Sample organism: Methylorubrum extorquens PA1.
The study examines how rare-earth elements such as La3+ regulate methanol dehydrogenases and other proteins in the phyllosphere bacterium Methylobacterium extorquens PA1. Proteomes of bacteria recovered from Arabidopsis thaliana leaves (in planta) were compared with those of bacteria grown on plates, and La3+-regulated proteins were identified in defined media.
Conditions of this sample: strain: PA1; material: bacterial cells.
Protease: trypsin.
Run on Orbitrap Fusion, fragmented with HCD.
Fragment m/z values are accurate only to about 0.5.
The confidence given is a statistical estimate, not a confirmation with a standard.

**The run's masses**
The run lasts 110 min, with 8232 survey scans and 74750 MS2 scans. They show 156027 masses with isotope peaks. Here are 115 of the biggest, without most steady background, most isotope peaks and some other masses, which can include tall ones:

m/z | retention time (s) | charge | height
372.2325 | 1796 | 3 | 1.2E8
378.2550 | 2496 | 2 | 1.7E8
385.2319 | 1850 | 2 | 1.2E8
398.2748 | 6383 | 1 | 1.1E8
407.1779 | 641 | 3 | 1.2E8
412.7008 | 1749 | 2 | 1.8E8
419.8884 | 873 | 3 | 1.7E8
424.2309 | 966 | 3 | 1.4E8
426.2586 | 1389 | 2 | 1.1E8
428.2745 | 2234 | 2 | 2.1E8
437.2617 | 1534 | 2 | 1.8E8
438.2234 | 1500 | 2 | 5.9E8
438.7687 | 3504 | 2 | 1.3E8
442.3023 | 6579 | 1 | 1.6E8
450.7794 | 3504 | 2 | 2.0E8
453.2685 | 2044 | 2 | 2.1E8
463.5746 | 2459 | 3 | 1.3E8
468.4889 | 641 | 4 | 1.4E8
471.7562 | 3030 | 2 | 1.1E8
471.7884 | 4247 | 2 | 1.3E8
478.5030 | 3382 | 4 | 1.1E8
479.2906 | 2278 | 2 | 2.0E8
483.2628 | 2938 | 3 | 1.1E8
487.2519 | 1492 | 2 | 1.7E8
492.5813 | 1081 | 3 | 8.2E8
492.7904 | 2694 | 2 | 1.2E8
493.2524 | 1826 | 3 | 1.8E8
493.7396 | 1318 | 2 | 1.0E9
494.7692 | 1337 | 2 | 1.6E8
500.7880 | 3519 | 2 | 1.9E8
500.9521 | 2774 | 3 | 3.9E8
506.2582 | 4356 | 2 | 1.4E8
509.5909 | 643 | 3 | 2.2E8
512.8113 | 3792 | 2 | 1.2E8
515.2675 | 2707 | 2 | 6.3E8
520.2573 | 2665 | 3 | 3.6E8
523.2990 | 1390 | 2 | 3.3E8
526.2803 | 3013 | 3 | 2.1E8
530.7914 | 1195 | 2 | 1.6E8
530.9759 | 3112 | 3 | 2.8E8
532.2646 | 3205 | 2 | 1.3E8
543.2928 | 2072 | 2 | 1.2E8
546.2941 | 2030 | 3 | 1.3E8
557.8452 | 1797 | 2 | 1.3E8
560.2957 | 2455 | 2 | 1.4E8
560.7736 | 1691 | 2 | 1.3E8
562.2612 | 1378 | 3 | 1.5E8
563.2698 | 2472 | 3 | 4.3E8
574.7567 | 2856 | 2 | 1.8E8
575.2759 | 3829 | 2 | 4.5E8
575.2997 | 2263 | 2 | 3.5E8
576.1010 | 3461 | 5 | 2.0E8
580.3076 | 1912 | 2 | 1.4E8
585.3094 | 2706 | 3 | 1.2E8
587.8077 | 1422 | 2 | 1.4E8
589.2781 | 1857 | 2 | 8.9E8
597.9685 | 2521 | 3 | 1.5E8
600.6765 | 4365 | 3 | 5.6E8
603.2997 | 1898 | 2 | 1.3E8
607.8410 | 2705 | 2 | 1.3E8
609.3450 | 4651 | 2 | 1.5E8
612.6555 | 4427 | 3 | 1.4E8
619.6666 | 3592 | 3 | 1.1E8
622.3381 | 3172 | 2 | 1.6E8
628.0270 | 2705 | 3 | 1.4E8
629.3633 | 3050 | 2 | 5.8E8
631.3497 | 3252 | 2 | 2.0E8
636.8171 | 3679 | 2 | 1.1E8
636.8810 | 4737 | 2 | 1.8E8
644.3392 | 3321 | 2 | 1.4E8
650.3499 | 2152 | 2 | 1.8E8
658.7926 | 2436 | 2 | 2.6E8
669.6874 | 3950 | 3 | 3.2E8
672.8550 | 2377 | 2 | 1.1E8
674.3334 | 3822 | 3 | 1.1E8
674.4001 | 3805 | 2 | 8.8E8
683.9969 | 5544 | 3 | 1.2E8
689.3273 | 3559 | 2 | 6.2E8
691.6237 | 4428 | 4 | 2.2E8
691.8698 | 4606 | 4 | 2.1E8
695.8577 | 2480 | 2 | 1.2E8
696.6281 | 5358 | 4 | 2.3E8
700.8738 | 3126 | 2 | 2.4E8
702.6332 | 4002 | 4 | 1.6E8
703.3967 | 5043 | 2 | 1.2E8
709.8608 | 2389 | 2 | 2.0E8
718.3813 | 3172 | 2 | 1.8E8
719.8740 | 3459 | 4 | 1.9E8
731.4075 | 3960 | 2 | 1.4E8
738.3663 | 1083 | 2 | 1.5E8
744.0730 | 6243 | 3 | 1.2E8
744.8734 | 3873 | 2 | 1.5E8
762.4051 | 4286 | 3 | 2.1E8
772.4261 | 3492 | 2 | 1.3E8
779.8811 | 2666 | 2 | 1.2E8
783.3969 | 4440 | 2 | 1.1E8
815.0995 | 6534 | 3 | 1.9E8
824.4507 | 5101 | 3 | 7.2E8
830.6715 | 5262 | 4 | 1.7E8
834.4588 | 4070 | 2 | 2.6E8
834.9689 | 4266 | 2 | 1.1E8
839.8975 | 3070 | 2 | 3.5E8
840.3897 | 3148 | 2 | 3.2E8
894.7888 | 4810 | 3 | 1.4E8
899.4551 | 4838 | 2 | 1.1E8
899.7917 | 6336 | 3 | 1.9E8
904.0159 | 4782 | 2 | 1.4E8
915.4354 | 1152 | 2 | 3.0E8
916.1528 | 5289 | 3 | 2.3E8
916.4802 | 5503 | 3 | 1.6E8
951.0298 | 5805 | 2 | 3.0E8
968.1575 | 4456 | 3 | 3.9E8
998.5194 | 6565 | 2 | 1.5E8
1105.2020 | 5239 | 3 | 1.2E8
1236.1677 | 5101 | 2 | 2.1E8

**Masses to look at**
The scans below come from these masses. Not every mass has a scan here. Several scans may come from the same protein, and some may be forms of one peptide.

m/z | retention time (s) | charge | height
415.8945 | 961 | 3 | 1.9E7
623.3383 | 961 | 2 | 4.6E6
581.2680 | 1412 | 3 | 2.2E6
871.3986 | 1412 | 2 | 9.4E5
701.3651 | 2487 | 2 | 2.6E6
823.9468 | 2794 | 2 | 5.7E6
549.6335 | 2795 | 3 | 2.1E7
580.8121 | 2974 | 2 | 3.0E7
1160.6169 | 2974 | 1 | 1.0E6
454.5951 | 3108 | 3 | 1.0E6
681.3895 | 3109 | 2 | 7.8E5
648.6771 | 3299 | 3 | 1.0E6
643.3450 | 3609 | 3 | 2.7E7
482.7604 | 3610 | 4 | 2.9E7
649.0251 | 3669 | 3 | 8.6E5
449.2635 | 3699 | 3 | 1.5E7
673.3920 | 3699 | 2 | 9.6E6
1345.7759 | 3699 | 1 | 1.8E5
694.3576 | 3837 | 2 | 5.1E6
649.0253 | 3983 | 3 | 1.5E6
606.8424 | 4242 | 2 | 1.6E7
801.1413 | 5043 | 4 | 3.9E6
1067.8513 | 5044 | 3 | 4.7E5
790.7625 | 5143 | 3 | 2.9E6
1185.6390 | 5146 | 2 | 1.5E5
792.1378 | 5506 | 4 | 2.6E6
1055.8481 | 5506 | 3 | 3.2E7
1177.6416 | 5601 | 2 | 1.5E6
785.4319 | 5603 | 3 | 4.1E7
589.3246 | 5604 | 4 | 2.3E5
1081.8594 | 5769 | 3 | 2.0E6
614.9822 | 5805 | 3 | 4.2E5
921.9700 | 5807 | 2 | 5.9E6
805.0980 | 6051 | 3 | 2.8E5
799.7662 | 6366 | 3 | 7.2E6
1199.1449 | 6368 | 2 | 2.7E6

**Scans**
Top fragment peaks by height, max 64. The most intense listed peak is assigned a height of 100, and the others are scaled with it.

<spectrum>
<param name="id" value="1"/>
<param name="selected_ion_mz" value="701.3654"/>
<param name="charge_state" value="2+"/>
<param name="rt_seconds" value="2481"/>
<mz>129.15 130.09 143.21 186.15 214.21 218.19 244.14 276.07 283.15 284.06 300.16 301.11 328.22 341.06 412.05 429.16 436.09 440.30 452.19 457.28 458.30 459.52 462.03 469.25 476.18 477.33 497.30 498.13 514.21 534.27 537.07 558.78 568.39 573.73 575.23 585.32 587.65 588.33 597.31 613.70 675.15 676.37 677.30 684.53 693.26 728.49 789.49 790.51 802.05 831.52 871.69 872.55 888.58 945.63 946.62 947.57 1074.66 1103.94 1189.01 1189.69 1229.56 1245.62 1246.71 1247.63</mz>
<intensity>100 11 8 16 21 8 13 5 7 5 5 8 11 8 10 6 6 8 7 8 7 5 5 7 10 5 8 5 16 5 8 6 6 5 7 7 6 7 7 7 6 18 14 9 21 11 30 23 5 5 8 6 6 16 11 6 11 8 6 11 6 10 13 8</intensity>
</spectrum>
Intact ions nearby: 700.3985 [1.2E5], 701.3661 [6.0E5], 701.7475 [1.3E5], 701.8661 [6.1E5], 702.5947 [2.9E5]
Labelled peaks:
ion	m/z
y2	218.19
y4	476.18
y5	575.23
y6	676.37
y7	789.49
y8	888.58
y9	945.63
y10	1074.66
y12	1245.62
b2	214.21
b3	328.22
b4	457.28
b5	514.21
b4-NH3	440.30
b5-NH3	497.30
a1	129.15
a2	186.15
a3	300.16
a4	429.16
a6	585.32
y9 iso1	946.62
Sequences that fit:
- (cam)-VGNEGVITVEEAK (confidence 0.85)
From: Chaperonin GroEL (groEL, A0A1S1NYT7, Methylorubrum extorquens)

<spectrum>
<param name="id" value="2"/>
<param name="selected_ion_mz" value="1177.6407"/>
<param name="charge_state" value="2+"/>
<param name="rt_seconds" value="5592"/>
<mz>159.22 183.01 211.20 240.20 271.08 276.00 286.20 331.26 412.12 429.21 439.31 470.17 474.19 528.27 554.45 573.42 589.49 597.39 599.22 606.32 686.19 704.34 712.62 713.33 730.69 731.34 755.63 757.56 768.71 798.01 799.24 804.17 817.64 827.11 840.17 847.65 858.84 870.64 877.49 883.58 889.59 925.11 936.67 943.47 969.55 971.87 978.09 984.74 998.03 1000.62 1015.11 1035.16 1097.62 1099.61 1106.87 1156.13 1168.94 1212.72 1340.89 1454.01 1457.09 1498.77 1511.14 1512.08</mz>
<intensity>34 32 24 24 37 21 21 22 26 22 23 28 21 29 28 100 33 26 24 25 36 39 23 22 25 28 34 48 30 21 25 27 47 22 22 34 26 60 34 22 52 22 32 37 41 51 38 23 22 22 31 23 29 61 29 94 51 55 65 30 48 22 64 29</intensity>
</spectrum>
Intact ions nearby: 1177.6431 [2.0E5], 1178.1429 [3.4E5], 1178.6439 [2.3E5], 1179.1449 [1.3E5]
Labelled peaks:
ion	m/z
y5	573.42
y7	757.56
y10	1099.61
y11	1212.72
y12	1340.89
y13	1454.01
y14	1511.14
y18²⁺	978.09
b7	731.34
b14	1498.77
b5-NH3	470.17
b6-NH3	599.22
b7-H2O	713.33
b9-H2O	883.58
parent-H2O²⁺	1168.94
y14 iso1	1512.08
Sequences that fit:
- GQTISEDLGIKLENVALPMLGR (confidence 0.98)
From: Chaperonin GroEL (groEL, A0A1S1NYT7, Methylorubrum extorquens)

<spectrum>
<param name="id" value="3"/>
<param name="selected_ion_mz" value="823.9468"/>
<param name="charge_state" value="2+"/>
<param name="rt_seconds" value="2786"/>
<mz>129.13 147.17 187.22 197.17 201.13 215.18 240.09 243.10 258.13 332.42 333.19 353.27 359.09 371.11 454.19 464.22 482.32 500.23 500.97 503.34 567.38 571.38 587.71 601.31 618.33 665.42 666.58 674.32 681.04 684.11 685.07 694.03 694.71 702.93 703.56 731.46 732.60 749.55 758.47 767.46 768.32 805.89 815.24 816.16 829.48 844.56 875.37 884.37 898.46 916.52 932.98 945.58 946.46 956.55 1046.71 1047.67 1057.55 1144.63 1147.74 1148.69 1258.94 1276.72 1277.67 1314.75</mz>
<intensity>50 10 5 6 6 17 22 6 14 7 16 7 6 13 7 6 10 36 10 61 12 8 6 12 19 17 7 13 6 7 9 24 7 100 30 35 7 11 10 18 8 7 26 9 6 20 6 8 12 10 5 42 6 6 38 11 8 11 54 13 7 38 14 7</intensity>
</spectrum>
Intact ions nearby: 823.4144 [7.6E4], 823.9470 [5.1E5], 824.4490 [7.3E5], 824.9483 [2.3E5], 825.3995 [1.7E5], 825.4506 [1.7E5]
Labelled peaks:
ion	m/z
y1	147.17
y3	333.19
y5	503.34
y6	618.33
y7	731.46
y8	844.56
y9	945.58
y10	1046.71
y11	1147.74
y12	1276.72
y13²⁺	702.93
y14²⁺	767.46
b2	243.10
b4	500.23
b8	916.52
b10	1144.63
b12	1314.75
y1-H2O	129.13
y2-H2O	258.13
y13-H2O²⁺	694.03
y14-H2O²⁺	758.47
b3-H2O	353.27
b4-H2O	482.32
b8-H2O	898.46
a2	215.18
b5 or y6-NH3	601.31
parent-H2O²⁺	815.24
y7 iso1	732.60
y9 iso1	946.46
y10 iso1	1047.67
y11 iso1	1148.69
y12 iso1	1277.67
Sequences that fit:
- IEKETTTIIDGLGEK (confidence 0.99)
From: Chaperonin GroEL (groEL, A0A1S1NYT7, Methylorubrum extorquens)

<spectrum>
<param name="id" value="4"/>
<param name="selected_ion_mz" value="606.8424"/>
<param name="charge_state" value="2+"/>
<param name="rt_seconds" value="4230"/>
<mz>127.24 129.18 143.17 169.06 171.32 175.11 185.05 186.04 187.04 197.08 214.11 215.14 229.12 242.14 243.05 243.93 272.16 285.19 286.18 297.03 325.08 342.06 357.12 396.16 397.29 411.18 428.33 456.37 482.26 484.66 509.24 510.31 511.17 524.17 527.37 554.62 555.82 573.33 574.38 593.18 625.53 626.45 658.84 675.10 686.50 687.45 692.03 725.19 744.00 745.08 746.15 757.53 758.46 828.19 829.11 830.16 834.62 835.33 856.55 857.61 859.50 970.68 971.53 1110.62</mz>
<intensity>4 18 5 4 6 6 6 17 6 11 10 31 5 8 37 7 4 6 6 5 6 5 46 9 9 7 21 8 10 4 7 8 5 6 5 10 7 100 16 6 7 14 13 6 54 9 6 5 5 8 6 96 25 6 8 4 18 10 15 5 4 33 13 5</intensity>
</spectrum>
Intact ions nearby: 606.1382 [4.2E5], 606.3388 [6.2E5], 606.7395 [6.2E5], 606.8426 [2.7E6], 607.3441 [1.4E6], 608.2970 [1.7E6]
Against scan 2, the neutral mass is about 1141.60 Da lighter. The peaks in common include scan 2's y5 and y7. Shifted by that mass: that scan's b14 to 357.12 (b3 here).
Labelled peaks:
ion	m/z
y1	175.11
y5	573.33
y6	686.50
y7	757.53
y8	856.55
y9	970.68
b2	243.05
b3	357.12
b4	456.37
b5	527.37
y2-H2O	214.11
b5-H2O	509.24
b5-NH3	510.31
a2	215.14
a4	428.33
y5 iso1	574.38
y6 iso1	687.45
y7 iso1	758.46
y8 iso1	857.61
y9 iso1	971.53
Sequences that fit:
- LENVALPMLGR (confidence 0.99)
From: Chaperonin GroEL (groEL, A0A1S1NYT7, Methylorubrum extorquens)

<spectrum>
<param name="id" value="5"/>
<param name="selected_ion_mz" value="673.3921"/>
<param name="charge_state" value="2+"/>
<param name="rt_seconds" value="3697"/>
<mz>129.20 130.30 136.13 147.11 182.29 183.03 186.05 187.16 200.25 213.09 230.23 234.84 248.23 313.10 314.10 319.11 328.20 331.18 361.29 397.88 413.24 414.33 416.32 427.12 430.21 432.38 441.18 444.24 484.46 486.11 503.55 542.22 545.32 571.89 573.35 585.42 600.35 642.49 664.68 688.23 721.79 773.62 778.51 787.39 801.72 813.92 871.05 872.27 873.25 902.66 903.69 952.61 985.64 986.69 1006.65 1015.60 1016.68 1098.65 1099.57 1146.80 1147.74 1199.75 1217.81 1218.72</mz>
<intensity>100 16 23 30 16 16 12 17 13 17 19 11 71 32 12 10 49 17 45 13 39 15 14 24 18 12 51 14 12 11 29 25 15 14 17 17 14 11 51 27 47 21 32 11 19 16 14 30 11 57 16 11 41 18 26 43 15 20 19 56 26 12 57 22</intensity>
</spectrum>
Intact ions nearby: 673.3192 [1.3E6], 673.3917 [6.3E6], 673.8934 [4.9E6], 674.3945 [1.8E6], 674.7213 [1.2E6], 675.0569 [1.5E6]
Labelled peaks:
ion	m/z
y1	147.11
y2	248.23
y3	361.29
y7	773.62
y8	902.66
y9	1015.60
y10	1146.80
y11	1217.81
b2	200.25
b3	331.18
b4	444.24
b5	573.35
b6	688.23
b9	985.64
b10	1098.65
b11	1199.75
y1-H2O	129.20
y2-H2O	230.23
b2-H2O	182.29
b2-NH3	183.03
b3-H2O	313.10
a4	416.32
y5 or a5	545.32
parent-H2O²⁺	664.68
y8 iso1	903.69
b9 iso1	986.69
y9 iso1	1016.68
y10 iso1	1147.74
y11 iso1	1218.72
Sequences that fit:
- KAMLEDIAILTK (confidence 0.99)
From: Chaperonin GroEL (groEL, A0A1S1NYT7, Methylorubrum extorquens)

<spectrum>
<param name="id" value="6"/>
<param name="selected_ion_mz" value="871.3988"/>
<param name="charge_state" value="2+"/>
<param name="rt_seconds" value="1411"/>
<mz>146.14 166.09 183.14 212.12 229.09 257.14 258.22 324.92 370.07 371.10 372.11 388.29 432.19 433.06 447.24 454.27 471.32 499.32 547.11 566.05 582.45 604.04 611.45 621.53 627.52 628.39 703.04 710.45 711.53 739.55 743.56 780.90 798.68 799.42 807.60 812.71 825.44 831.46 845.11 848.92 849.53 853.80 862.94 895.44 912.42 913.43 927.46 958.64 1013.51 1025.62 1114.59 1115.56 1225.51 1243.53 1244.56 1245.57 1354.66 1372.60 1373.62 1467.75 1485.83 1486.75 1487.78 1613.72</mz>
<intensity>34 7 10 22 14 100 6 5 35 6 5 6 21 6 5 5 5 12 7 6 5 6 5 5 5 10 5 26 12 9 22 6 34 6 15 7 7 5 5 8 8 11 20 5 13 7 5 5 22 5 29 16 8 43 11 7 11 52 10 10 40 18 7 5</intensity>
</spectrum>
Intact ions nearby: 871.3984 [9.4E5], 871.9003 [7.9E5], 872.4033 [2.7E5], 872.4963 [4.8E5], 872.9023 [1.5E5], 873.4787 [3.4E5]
Labelled peaks:
ion	m/z
y3	432.19
y4	547.11
y5	710.45
y6	825.44
y7	912.42
y8	1013.51
y9	1114.59
y10	1243.53
y11	1372.60
y12	1485.83
y12²⁺	743.56
y13	1613.72
y13²⁺	807.60
b2	257.14
b3	370.07
b4	499.32
b5	628.39
y7-NH3	895.44
y10-H2O	1225.51
y11-H2O	1354.66
y12-H2O	1467.75
b5-NH3	611.45
a2	229.09
a4	471.32
b13²⁺ or y13-H2O²⁺	798.68
b3 iso1	371.10
y3 iso1	433.06
y5 iso1	711.53
y7 iso1	913.43
y9 iso1	1115.56
y10 iso1	1244.56
y11 iso1	1373.62
y12 iso1	1486.75
Sequences that fit:
- (cam)-AQIEETTSDYDREK (confidence 0.85)
From: Chaperonin GroEL (groEL, A0A1S1NYT7, Methylorubrum extorquens)

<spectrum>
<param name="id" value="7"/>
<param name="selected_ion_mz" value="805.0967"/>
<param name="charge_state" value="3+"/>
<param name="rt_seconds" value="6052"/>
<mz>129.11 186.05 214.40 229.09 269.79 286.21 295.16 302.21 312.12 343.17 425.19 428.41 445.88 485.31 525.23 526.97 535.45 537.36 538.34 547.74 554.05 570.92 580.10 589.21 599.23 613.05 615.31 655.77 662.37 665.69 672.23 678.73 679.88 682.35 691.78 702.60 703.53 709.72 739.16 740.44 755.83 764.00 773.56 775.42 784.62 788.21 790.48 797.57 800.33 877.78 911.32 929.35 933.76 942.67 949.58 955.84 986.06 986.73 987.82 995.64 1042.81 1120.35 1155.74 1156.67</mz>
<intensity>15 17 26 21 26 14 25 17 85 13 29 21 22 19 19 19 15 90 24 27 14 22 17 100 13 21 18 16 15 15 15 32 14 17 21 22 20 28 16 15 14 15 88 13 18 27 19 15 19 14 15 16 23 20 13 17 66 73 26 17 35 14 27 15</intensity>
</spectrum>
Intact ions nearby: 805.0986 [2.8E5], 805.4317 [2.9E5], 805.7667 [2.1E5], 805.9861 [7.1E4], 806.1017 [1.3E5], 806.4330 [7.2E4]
Labelled peaks:
ion	m/z
y5	589.21
y6	702.60
y7	773.56
y9	986.73
y11²⁺	615.31
y12²⁺	678.73
y14²⁺	764.00
y17²⁺	942.67
y18²⁺	986.06
y19²⁺	1042.81
b2	229.09
b21²⁺	1120.35
b3-H2O	312.12
b4-H2O	425.19
a3	302.21
y9 iso1	987.82
Sequences that fit:
- (carb)-GQTISEDLGIKLENVALPM(ox)LGR (confidence 0.75)
From: Chaperonin GroEL (groEL, A0A1S1NYT7, Methylorubrum extorquens), if the peptide is right

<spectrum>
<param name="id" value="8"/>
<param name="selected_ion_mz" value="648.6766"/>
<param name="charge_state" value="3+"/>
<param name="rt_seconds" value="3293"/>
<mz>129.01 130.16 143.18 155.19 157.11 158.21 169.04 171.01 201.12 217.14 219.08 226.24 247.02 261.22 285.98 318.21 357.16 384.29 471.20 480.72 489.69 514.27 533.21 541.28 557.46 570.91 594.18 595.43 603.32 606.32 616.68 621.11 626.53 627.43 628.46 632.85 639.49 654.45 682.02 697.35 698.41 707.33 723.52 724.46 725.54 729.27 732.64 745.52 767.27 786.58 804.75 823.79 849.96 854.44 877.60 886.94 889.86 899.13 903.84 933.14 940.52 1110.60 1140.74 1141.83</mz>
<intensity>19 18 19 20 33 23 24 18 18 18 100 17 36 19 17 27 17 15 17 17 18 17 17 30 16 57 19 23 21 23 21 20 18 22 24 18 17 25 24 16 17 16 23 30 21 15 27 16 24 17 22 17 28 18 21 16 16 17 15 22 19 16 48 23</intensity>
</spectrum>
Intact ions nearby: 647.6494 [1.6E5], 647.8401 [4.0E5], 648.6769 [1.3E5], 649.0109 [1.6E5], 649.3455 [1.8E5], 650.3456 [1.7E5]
Labelled peaks:
ion	m/z
y4	541.28
y5	654.45
y9	1140.74
y9²⁺	570.91
y10²⁺	628.46
y14²⁺	849.96
y15²⁺	899.13
b2	247.02
b3	318.21
a2	219.08
y9 iso1	1141.83
Sequences that fit:
- M(ox)VAELEDPYILIHEKK (confidence 0.99)
From: Chaperonin GroEL (groEL, A0A1S1NYT7, Methylorubrum extorquens)

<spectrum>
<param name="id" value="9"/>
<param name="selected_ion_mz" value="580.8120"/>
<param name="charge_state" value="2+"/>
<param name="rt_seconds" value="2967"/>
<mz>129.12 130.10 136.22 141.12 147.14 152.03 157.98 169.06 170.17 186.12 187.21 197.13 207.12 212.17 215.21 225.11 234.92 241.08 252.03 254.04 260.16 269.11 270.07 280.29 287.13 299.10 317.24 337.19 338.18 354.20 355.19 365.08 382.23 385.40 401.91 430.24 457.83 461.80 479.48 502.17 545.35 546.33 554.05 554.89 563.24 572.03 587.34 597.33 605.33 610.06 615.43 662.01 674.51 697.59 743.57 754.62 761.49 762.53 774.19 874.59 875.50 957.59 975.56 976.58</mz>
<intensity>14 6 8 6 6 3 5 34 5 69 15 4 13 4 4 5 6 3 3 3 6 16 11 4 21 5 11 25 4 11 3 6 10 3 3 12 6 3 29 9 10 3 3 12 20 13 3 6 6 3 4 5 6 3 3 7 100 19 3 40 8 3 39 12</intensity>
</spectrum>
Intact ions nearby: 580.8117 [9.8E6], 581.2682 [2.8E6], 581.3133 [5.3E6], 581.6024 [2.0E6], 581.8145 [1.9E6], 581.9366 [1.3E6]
Relative to scan 2, the neutral mass is about 1193.66 Da lighter. Moved by the same mass: that scan's y12 to 147.14 (y1 here), y13 to 260.16 (y2 here), y14 to 317.24 (y3 here).
Labelled peaks:
ion	m/z
y1	147.14
y2	260.16
y3	317.24
y4	430.24
y5	545.35
y6	674.51
y7	761.49
y8	874.59
y9	975.56
b2	186.12
b3	287.13
y1-H2O	129.12
y9-H2O	957.59
y9-H2O²⁺	479.48
b2-NH3	169.06
b3-H2O	269.11
b4-H2O	382.23
parent-H2O²⁺	572.03
y5 iso1	546.33
y7 iso1	762.53
y8 iso1	875.50
y9 iso1	976.58
Sequences that fit:
- GQTISEDLGIK (confidence 0.99)
From: Chaperonin GroEL (groEL, A0A1S1NYT7, Methylorubrum extorquens)

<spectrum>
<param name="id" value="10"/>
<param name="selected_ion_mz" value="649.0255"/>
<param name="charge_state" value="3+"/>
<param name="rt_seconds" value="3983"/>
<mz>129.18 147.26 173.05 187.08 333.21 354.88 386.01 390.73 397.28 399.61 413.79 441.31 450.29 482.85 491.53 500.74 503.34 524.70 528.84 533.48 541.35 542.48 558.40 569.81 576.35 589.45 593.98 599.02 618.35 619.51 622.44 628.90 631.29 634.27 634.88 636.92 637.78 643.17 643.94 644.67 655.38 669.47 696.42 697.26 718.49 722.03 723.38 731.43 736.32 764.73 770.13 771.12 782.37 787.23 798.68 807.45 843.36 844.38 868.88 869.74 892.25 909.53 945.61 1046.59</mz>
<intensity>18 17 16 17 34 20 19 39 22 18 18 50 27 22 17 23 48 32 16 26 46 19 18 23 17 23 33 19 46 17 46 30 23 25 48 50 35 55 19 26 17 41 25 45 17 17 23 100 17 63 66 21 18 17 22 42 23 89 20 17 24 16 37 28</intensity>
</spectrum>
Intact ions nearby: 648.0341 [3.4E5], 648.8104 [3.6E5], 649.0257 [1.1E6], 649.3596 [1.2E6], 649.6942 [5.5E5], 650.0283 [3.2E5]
Against scan 3, the neutral mass is about 298.18 Da heavier. Recurring here: scan 3's y1, y3, y5, y6, y7, y8, y9 and y10. Moved by the same mass: that scan's b2 to 541.35 (b4 here).
Labelled peaks:
ion	m/z
y1	147.26
y3	333.21
y5	503.34
y6	618.35
y7	731.43
y8	844.38
y9	945.61
y10	1046.59
b4	541.35
b5	669.47
b7²⁺	450.29
b12²⁺	722.03
y1-H2O	129.18
y8-H2O²⁺	413.79
b10-H2O²⁺	599.02
b11-H2O²⁺	655.38
b8²⁺ or b13³⁺	500.74
parent-H2O³⁺	643.17
b4 iso1	542.48
y6 iso1	619.51
Sequences that fit:
- (carb)-VRIEKETTTIIDGLGEK (confidence 0.60)
From: Chaperonin GroEL (groEL, A0A1S1NYT7, Methylorubrum extorquens), if the peptide is right

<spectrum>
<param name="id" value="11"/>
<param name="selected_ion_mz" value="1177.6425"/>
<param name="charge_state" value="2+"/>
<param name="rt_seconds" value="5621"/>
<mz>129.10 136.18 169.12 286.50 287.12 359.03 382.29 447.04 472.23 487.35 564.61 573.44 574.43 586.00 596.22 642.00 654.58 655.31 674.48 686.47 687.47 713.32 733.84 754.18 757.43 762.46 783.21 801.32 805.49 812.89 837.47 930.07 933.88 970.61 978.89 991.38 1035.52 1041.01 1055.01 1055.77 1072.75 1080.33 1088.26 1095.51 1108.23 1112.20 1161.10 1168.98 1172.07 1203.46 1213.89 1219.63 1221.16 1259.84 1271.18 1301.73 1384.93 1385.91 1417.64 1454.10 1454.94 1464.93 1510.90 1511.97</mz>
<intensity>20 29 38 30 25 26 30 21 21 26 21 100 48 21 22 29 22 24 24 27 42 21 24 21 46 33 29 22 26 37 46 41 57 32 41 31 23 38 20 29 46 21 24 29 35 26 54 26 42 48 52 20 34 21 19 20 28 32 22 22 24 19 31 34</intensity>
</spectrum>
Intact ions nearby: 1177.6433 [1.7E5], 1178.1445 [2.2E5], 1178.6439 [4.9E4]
Same precursor as scan 2 and at about the same time. Recurring here: scan 2's y5, y7, y13 and y14.
Labelled peaks:
ion	m/z
y5	573.44
y6	686.47
y7	757.43
y9	970.61
y13	1454.10
y14	1510.90
y15²⁺	812.89
b3	287.12
b5	487.35
b13	1384.93
b2-NH3	169.12
b4-H2O	382.29
b7-H2O	713.32
parent-H2O²⁺	1168.98
y5 iso1	574.43
y13 iso1	1454.94
y14 iso1	1511.97
Sequences that fit:
- GQTISEDLGIKLENVALPMLGR (confidence 0.90)
From: Chaperonin GroEL (groEL, A0A1S1NYT7, Methylorubrum extorquens)

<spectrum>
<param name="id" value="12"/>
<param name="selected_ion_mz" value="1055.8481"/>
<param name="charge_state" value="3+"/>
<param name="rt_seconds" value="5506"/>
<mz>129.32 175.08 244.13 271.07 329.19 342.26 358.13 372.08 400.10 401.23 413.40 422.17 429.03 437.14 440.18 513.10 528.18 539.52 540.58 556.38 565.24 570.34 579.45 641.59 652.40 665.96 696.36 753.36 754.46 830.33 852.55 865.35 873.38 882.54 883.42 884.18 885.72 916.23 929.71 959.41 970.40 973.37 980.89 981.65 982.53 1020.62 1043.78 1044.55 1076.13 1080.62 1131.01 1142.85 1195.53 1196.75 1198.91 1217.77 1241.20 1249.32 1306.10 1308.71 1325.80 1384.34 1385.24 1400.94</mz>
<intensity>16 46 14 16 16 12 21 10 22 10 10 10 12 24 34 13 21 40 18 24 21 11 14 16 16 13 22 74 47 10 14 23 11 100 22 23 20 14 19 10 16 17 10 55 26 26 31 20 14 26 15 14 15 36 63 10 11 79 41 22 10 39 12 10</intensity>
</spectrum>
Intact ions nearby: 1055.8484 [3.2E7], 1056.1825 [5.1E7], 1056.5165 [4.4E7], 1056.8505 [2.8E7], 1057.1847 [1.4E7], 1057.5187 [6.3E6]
Labelled peaks:
ion	m/z
y1	175.08
y3	437.14
y4	565.24
y5	696.36
y6	753.36
y7	882.54
y8	981.65
y9	1080.62
y10	1195.53
y11	1308.71
y21²⁺	1198.91
y22²⁺	1249.32
y23²⁺	1306.10
b3	271.07
b4	400.10
b6	556.38
b18²⁺	929.71
b20²⁺	1043.78
b22²⁺	1142.85
b5-NH3	440.18
b7-NH3	652.40
b9-NH3	852.55
y7 iso1	883.42
y8 iso1	982.53
Sequences that fit:
- VGNEGVITVEEAKTAETELDVVEGMQFDR (confidence 0.99)
From: Chaperonin GroEL (groEL, A0A1S1NYT7, Methylorubrum extorquens)

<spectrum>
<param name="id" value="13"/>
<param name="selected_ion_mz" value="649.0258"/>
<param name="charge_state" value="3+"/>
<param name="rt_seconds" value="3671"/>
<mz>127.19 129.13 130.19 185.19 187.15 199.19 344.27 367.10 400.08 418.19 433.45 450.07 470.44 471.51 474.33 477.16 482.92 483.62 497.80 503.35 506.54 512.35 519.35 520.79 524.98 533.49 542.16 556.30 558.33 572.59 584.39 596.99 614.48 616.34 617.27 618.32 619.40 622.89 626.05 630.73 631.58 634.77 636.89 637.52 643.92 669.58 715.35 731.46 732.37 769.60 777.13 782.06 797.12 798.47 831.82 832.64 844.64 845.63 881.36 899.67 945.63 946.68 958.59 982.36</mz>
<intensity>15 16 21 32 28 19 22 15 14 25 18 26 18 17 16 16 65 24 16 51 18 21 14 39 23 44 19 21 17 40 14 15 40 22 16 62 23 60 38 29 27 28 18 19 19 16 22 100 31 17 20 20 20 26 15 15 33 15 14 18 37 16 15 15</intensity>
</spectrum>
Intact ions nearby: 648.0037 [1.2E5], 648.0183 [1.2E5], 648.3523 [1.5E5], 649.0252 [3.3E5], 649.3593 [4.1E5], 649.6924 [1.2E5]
Against scan 3, this peptide measures about 298.18 Da heavier. Recurring here: that scan's y5, y6, y7, y8 and y9. Shifted by that mass: scan 3's b4 to 798.47 (b6 here).
Labelled peaks:
ion	m/z
y5	503.35
y6	618.32
y7	731.46
y8	844.64
y9	945.63
y13³⁺	483.62
b3²⁺	185.19
b5	669.58
b6	798.47
y1-NH3	130.19
y6 iso1	619.40
y7 iso1	732.37
y9 iso1	946.68
Sequences that fit:
- VRIEK(carb)ETTTIIDGLGEK (confidence 0.85)
From: Chaperonin GroEL (groEL, A0A1S1NYT7, Methylorubrum extorquens)

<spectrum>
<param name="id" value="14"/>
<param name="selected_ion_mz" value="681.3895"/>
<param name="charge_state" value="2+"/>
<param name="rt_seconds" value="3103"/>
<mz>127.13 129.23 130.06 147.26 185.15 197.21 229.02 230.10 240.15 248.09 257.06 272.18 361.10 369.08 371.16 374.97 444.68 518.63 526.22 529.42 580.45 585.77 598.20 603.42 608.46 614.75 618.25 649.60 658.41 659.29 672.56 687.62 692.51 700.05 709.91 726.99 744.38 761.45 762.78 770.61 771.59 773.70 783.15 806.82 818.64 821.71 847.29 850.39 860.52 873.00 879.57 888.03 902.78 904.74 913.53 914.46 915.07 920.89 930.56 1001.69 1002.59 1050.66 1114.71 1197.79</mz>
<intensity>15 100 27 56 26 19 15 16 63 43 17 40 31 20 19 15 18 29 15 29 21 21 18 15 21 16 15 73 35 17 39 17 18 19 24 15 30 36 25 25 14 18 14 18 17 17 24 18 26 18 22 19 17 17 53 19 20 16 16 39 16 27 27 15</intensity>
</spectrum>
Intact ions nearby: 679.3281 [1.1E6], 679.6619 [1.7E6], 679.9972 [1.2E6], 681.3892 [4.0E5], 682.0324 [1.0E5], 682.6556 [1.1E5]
Compared with scan 5, the neutral mass is about 15.99 Da heavier. Recurring here: scan 5's y1, y2, y3, y7 and y8. Shifted by that mass: scan 5's b9 to 1001.69, b10 to 1114.71.
Labelled peaks:
ion	m/z
y1	147.26
y2	248.09
y3	361.10
y6	658.41
y7	773.70
y8	902.78
b9	1001.69
b10	1114.71
y1-H2O	129.23
y2-H2O	230.10
b11-H2O	1197.79
b11²⁺ or y11-H2O²⁺	608.46
parent-H2O²⁺	672.56
y6 iso1	659.29
b9 iso1	1002.59
Sequences that fit:
- KAM(ox)LEDIAILTK (confidence 0.99)
From: Chaperonin GroEL (groEL, A0A1S1NYT7, Methylorubrum extorquens)

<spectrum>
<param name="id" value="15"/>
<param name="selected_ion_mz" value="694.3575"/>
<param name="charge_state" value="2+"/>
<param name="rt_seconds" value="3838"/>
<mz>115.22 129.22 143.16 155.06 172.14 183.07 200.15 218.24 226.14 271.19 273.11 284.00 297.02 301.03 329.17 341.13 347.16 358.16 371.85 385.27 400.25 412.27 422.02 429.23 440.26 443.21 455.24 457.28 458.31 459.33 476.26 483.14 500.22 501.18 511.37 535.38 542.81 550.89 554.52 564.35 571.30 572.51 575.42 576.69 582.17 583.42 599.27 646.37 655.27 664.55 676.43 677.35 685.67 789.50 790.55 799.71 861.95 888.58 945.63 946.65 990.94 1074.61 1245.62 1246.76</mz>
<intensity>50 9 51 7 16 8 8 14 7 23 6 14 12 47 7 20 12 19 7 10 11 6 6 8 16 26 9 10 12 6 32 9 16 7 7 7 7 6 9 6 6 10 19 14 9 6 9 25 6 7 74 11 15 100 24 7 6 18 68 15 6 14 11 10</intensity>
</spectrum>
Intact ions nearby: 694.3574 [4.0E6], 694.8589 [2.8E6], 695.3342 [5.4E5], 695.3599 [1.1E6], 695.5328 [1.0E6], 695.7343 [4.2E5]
Relative to scan 1, the neutral mass is about 14.02 Da lighter. Shared peaks include that scan's y4, y5, y6, y7, y8, y9, y10 and y12. Moved by the same mass: that scan's b2 to 200.15, b4 to 443.21, b5 to 500.22.
Labelled peaks:
ion	m/z
y2	218.24
y3	347.16
y4	476.26
y5	575.42
y6	676.43
y7	789.50
y8	888.58
y9	945.63
y10	1074.61
y12	1245.62
b1	143.16
b2	200.15
b4	443.21
b5	500.22
b6	599.27
y1-H2O	129.22
y3-H2O	329.17
y4-H2O	458.31
b5-NH3	483.14
a1	115.22
a2	172.14
a6	571.30
parent-H2O²⁺	685.67
y6 iso1	677.35
y7 iso1	790.55
y9 iso1	946.65
y12 iso1	1246.76
Sequences that fit:
- (carb)-VGNEGVITVEEAK (confidence 0.80)
From: Chaperonin GroEL (groEL, A0A1S1NYT7, Methylorubrum extorquens), if the peptide is right

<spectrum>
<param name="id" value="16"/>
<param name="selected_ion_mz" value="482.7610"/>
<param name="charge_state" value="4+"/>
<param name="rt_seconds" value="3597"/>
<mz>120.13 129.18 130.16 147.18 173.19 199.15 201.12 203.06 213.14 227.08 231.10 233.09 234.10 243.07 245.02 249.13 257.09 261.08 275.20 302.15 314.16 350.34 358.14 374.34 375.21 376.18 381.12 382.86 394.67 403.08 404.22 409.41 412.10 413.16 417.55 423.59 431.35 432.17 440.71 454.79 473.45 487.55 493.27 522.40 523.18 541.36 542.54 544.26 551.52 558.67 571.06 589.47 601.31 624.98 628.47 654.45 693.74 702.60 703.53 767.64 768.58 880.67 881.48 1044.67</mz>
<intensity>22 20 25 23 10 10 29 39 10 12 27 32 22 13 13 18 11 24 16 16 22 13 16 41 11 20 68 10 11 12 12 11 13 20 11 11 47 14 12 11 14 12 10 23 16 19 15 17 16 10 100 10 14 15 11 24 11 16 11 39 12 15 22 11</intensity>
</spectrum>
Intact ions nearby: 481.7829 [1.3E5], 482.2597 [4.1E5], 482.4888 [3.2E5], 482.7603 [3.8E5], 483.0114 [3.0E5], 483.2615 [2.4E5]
Compared with scan 8, the neutral mass is about 15.99 Da lighter. Recurring here: that scan's y4, y5, y9²⁺ and y10²⁺. Moved by the same mass: scan 8's b2 to 231.10, b3 to 302.15.
Labelled peaks:
ion	m/z
y1	147.18
y2	275.20
y4	541.36
y5	654.45
y6	767.64
y7	880.67
y8²⁺	522.40
y9²⁺	571.06
y9³⁺	381.12
y10²⁺	628.47
b2	231.10
b3	302.15
b4	431.35
b5	544.26
y1-NH3	130.16
b2-H2O	213.14
b4-H2O	413.16
a2	203.06
b4 iso1	432.17
y6 iso1	768.58
Sequences that fit:
- MVAELEDPYILIHEKK (confidence 0.99)
From: Chaperonin GroEL (groEL, A0A1S1NYT7, Methylorubrum extorquens)

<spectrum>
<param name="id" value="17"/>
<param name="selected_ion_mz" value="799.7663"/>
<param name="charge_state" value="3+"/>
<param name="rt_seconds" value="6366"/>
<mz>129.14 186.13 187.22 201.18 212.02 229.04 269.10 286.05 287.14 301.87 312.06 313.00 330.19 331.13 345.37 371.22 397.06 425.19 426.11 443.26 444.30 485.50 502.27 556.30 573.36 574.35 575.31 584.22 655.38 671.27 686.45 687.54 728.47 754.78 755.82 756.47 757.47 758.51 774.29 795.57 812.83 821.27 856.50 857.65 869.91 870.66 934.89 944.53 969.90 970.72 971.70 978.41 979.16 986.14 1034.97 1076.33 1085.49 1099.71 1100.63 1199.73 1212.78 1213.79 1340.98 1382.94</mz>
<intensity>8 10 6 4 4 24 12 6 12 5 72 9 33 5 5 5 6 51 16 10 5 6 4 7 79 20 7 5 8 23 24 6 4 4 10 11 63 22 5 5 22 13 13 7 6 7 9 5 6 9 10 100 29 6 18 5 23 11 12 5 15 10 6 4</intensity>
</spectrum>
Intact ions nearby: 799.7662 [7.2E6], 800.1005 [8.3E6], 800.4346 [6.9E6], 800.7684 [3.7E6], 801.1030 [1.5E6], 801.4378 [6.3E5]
Against scan 11, the neutral mass is about 43.01 Da heavier. Recurring here: that scan's y5, y6, y7, y9 and y15²⁺. Moved by the same mass: scan 11's b3 to 330.19.
Labelled peaks:
ion	m/z
y3	345.37
y5	573.36
y5²⁺	287.14
y6	686.45
y7	757.47
y8	856.50
y9	970.72
y10	1099.71
y11	1212.78
y12²⁺	671.27
y14²⁺	755.82
y15²⁺	812.83
y16²⁺	869.91
y17²⁺	934.89
y18²⁺	978.41
y19²⁺	1034.97
y20²⁺	1085.49
b2	229.04
b3	330.19
b4	443.26
b7	774.29
b9	944.53
b15²⁺	821.27
y5-NH3	556.30
y20-H2O²⁺	1076.33
b2-NH3	212.02
b4-H2O	425.19
a2	201.18
a5	502.27
b4-H2O iso1	426.11
y5 iso1	574.35
y6 iso1	687.54
y7 iso1	758.51
y8 iso1	857.65
y11 iso1	1213.79
Sequences that fit:
- (carb)-GQTISEDLGIKLENVALPMLGR (confidence 0.85)
From: Chaperonin GroEL (groEL, A0A1S1NYT7, Methylorubrum extorquens)

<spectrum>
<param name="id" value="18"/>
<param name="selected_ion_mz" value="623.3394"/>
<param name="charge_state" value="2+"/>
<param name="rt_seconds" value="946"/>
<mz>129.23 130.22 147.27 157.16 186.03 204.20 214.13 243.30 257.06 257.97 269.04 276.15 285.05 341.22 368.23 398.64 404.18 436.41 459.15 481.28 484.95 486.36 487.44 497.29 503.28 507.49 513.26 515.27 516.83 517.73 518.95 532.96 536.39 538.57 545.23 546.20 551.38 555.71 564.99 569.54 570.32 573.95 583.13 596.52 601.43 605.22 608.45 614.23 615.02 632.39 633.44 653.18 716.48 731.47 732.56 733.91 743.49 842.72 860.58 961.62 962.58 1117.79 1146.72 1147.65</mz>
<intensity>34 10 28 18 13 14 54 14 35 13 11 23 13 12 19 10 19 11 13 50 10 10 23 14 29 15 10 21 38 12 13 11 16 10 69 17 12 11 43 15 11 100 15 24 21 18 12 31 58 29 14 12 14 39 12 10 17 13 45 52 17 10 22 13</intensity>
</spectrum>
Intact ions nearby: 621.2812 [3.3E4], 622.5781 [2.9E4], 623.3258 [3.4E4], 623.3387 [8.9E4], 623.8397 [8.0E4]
Labelled peaks:
ion	m/z
y1	147.27
y2	276.15
y3	404.18
y4	503.28
y5	632.39
y6	731.47
y7	860.58
y8	961.62
y8²⁺	481.28
y9²⁺	516.83
y10²⁺	545.23
y11	1146.72
y11²⁺	573.95
b2	157.16
b3	214.13
b4	285.05
b6	515.27
b8	743.49
b5-H2O	368.23
b6-H2O	497.29
a3	186.03
a2 or y1-H2O	129.23
y5 iso1	633.44
y6 iso1	732.56
y8 iso1	962.58
y11 iso1	1147.65
Sequences that fit:
- VGGATEVEVKEK (confidence 0.99)
From: Chaperonin GroEL (groEL, A0A1S1NYT7, Methylorubrum extorquens)

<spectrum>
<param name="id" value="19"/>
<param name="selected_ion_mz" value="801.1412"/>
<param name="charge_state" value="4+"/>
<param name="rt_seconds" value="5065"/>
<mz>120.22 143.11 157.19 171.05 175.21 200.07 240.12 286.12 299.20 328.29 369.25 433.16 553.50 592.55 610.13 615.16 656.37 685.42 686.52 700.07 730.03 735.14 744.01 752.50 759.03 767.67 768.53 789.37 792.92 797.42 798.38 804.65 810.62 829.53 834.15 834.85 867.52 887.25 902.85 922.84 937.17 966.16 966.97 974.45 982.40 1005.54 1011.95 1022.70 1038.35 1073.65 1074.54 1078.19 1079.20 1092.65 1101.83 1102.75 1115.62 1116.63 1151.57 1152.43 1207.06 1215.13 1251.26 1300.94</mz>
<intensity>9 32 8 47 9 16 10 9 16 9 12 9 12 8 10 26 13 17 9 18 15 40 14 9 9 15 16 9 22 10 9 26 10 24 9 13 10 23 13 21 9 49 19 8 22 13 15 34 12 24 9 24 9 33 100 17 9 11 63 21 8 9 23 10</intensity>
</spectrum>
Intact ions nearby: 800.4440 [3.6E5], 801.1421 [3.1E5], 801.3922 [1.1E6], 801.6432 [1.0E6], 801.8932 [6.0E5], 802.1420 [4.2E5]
Labelled peaks:
ion	m/z
y6	685.42
y10	1115.62
y15²⁺	829.53
y15³⁺	553.50
y16²⁺	887.25
y18²⁺	966.16
y19²⁺	1022.70
y21²⁺	1101.83
y21³⁺	735.14
y23²⁺	1215.13
y23³⁺	810.62
b2	171.05
y21-H2O²⁺	1092.65
b3-H2O	240.12
a2	143.11
b19²⁺ or y17²⁺	922.84
b10-H2O or y28³⁺	982.40
y6 iso1	686.52
Sequences that fit:
- VASSEEVAQVGTISAN(deam)GDKEIGEMIAHAMQK (confidence 0.95)
From: Chaperonin GroEL (groEL, A0A1S1NYT7, Methylorubrum extorquens)

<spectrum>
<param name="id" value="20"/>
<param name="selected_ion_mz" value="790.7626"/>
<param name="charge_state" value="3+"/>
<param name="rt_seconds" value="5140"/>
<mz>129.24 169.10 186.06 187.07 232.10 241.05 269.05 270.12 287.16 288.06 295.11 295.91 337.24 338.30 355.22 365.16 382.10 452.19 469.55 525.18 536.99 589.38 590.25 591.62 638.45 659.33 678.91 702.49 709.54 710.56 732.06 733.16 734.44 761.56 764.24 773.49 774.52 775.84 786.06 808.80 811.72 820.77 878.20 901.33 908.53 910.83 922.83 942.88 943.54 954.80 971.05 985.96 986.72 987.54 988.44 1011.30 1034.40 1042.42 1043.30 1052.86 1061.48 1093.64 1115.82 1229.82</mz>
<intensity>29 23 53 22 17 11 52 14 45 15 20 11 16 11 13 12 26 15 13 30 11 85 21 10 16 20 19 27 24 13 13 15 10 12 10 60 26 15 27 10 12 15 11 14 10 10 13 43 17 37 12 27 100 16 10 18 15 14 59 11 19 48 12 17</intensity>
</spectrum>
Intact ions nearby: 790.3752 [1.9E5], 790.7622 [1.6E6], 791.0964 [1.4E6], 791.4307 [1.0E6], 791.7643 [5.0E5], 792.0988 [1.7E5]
Against scan 11, the neutral mass is about 16.00 Da heavier. The peaks in common include that scan's b3. Moved by the same mass, divided by the ion's charge: that scan's y5 to 589.38, y6 to 702.49, y7 to 773.49, y15²⁺ to 820.77.
Labelled peaks:
ion	m/z
y2	232.10
y5	589.38
y6	702.49
y7	773.49
y12²⁺	678.91
y14²⁺	764.24
y15²⁺	820.77
y16²⁺	878.20
y17²⁺	942.88
y18²⁺	985.96
b2	186.06
b3	287.16
y15-H2O²⁺	811.72
b2-NH3	169.10
y5 iso1	590.25
y7 iso1	774.52
Sequences that fit:
- GQTISEDLGIKLENVALPM(ox)LGR (confidence 0.99)
From: Chaperonin GroEL (groEL, A0A1S1NYT7, Methylorubrum extorquens)

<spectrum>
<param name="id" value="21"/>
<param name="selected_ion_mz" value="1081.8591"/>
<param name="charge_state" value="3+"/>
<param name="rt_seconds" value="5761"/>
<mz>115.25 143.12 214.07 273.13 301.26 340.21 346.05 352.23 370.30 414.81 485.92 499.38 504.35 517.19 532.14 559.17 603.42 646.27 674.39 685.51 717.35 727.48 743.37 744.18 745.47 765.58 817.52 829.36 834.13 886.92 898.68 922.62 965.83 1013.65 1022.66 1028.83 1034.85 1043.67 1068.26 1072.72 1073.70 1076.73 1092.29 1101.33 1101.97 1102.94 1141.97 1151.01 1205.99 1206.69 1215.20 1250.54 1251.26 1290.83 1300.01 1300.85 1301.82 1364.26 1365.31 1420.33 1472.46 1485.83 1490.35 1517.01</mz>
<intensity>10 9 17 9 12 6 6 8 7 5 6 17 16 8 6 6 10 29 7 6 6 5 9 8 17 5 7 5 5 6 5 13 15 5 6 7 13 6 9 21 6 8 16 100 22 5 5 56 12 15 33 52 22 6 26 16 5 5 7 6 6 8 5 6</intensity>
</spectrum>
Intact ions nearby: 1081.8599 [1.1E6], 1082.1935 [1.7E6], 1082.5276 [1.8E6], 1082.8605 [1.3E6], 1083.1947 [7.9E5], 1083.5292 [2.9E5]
Labelled peaks:
ion	m/z
y6	685.51
y13	1485.83
y13²⁺	743.37
y15²⁺	829.36
y18²⁺	965.83
y20²⁺	1072.72
y21²⁺	1101.33
y22²⁺	1151.01
y24²⁺	1250.54
y24³⁺	834.13
y25²⁺	1300.01
y26²⁺	1364.26
y28²⁺	1472.46
y30³⁺	1034.85
b1	143.12
b2	214.07
b3	301.26
b5	517.19
b6	646.27
b7	745.47
b10	1043.67
y21-H2O²⁺	1092.29
y25-H2O²⁺	1290.83
b4-H2O	370.30
b5-H2O	499.38
b7-H2O	727.48
a1	115.25
a3	273.13
a7	717.35
y23-H2O²⁺ or y23-NH3²⁺	1205.99
Sequences that fit:
- (carb)-VASSEEVAQVGTISANGDKEIGEMIAHAMQK (confidence 0.35)
From: Chaperonin GroEL (groEL, A0A1S1NYT7, Methylorubrum extorquens), if the peptide is right

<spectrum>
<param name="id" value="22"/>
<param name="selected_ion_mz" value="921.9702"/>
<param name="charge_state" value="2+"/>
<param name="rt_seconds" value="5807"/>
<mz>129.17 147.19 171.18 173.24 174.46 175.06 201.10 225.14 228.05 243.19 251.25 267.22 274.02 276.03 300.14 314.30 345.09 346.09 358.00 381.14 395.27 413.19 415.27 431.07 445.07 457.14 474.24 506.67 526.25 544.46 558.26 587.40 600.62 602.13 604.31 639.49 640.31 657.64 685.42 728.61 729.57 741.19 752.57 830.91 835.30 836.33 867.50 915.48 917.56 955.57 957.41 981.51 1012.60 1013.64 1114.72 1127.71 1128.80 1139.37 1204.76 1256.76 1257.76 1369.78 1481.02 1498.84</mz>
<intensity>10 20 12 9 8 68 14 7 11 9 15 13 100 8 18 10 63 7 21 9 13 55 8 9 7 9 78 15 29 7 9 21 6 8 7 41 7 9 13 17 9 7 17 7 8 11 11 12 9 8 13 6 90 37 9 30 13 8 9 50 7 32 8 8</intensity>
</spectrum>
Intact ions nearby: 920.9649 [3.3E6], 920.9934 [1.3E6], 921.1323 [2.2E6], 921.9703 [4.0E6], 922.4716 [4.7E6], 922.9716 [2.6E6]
Labelled peaks:
ion	m/z
y2	276.03
y3	413.19
y4	526.25
y5	639.49
y6	752.57
y7	915.48
y8	1012.60
y9	1127.71
y10	1256.76
y11	1369.78
y11²⁺	685.42
y12	1498.84
y14²⁺	835.30
b1	175.06
b2	274.02
b3	345.09
b4	474.24
b5	587.40
b10	1204.76
y1-H2O	129.17
y3-H2O	395.27
y12-H2O²⁺	741.19
y1 or a1	147.19
y5 iso1	640.31
y8 iso1	1013.64
y9 iso1	1128.80
y10 iso1	1257.76
Sequences that fit:
- (carb)-MVAELEDPYILIHEK (confidence 0.90)
From: Chaperonin GroEL (groEL, A0A1S1NYT7, Methylorubrum extorquens)

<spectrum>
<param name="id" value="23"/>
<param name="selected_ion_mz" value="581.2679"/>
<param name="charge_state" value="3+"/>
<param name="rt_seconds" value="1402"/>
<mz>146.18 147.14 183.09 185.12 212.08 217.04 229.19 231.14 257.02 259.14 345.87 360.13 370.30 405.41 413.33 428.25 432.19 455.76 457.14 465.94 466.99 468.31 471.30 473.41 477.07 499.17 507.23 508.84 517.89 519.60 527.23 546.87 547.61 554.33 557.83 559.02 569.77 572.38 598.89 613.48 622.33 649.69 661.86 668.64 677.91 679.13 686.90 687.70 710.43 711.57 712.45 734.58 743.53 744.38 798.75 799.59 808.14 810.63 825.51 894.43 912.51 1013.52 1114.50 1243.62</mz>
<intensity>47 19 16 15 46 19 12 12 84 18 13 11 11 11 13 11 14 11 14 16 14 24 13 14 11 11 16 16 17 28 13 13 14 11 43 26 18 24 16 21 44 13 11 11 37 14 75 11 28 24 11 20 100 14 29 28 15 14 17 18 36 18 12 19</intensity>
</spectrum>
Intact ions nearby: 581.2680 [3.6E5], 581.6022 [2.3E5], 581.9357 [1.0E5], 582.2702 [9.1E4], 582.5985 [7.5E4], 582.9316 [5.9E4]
The same neutral mass as scan 6, in a different charge state and at about the same time. Shared peaks include that scan's y3, y5, y6, y7, y8, y9, y10 and y12²⁺.
Labelled peaks:
ion	m/z
y1	147.14
y3	432.19
y5	710.43
y6	825.51
y6²⁺	413.33
y7	912.51
y8	1013.52
y8²⁺	507.23
y9	1114.50
y9²⁺	557.83
y10	1243.62
y10²⁺	622.33
y11²⁺	686.90
y12²⁺	743.53
b2	257.02
b3	370.30
y2-NH3	259.14
y7-H2O	894.43
y10-H2O²⁺	613.48
y11-H2O²⁺	677.91
a2	229.19
a4	471.30
Sequences that fit:
- (cam)-AQIEETTSDYDREK (confidence 0.70)
From: Chaperonin GroEL (groEL, A0A1S1NYT7, Methylorubrum extorquens), if the peptide is right

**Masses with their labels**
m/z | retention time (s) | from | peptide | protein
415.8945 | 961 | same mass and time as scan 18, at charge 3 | VGGATEVEVKEK | groEL
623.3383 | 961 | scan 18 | VGGATEVEVKEK | groEL
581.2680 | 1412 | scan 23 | (cam)-AQIEETTSDYDREK (uncertain) | groEL, if the peptide is right
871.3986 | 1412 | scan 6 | (cam)-AQIEETTSDYDREK | groEL
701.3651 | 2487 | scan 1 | (cam)-VGNEGVITVEEAK | groEL
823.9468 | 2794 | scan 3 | IEKETTTIIDGLGEK | groEL
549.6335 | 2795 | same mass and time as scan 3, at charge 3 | IEKETTTIIDGLGEK | groEL
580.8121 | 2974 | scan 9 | GQTISEDLGIK | groEL
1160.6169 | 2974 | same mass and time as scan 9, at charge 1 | GQTISEDLGIK | groEL
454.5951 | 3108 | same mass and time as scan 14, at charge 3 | KAM(ox)LEDIAILTK | groEL
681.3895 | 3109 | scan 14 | KAM(ox)LEDIAILTK | groEL
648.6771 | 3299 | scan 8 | M(ox)VAELEDPYILIHEKK | groEL
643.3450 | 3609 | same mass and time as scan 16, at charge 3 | MVAELEDPYILIHEKK | groEL
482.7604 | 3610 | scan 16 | MVAELEDPYILIHEKK | groEL
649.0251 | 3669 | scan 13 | VRIEK(carb)ETTTIIDGLGEK | groEL
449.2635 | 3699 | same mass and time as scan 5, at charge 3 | KAMLEDIAILTK | groEL
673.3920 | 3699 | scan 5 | KAMLEDIAILTK | groEL
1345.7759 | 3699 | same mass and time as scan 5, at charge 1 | KAMLEDIAILTK | groEL
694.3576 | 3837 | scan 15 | (carb)-VGNEGVITVEEAK (uncertain) | groEL, if the peptide is right
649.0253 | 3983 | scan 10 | (carb)-VRIEKETTTIIDGLGEK (uncertain) | groEL, if the peptide is right
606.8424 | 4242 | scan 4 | LENVALPMLGR | groEL
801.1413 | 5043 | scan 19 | VASSEEVAQVGTISAN(deam)GDKEIGEMIAHAMQK | groEL
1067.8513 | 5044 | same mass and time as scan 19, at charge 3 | VASSEEVAQVGTISAN(deam)GDKEIGEMIAHAMQK | groEL
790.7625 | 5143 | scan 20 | GQTISEDLGIKLENVALPM(ox)LGR | groEL
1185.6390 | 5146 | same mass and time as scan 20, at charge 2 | GQTISEDLGIKLENVALPM(ox)LGR | groEL
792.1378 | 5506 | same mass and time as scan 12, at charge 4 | VGNEGVITVEEAKTAETELDVVEGMQFDR | groEL
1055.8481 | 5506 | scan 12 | VGNEGVITVEEAKTAETELDVVEGMQFDR | groEL
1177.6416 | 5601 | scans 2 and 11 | GQTISEDLGIKLENVALPMLGR | groEL
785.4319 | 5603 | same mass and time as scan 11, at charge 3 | GQTISEDLGIKLENVALPMLGR | groEL
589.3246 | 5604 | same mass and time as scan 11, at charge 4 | GQTISEDLGIKLENVALPMLGR | groEL
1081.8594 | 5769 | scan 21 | (carb)-VASSEEVAQVGTISANGDKEIGEMIAHAMQK (only a guess) | groEL, if the peptide is right
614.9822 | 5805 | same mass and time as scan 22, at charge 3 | (carb)-MVAELEDPYILIHEK | groEL
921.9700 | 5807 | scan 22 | (carb)-MVAELEDPYILIHEK | groEL
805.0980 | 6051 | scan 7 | (carb)-GQTISEDLGIKLENVALPM(ox)LGR (uncertain) | groEL, if the peptide is right
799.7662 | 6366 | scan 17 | (carb)-GQTISEDLGIKLENVALPMLGR | groEL
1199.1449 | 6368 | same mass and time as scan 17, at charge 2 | (carb)-GQTISEDLGIKLENVALPMLGR | groEL

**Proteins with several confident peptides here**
- Scans 1, 2, 3, 4, 5, 6, 8, 9, 11, 12, 13, 14, 16, 17, 18, 19, 20 and 22: 13 peptides of Chaperonin GroEL (groEL, A0A1S1NYT7, Methylorubrum extorquens). These scans cover residues 138-197, 211-226, 286-319, 323-339, 351-364 and 381-392 of its 546 residues. Scans 7, 10, 15, 21 and 23 may belong here too.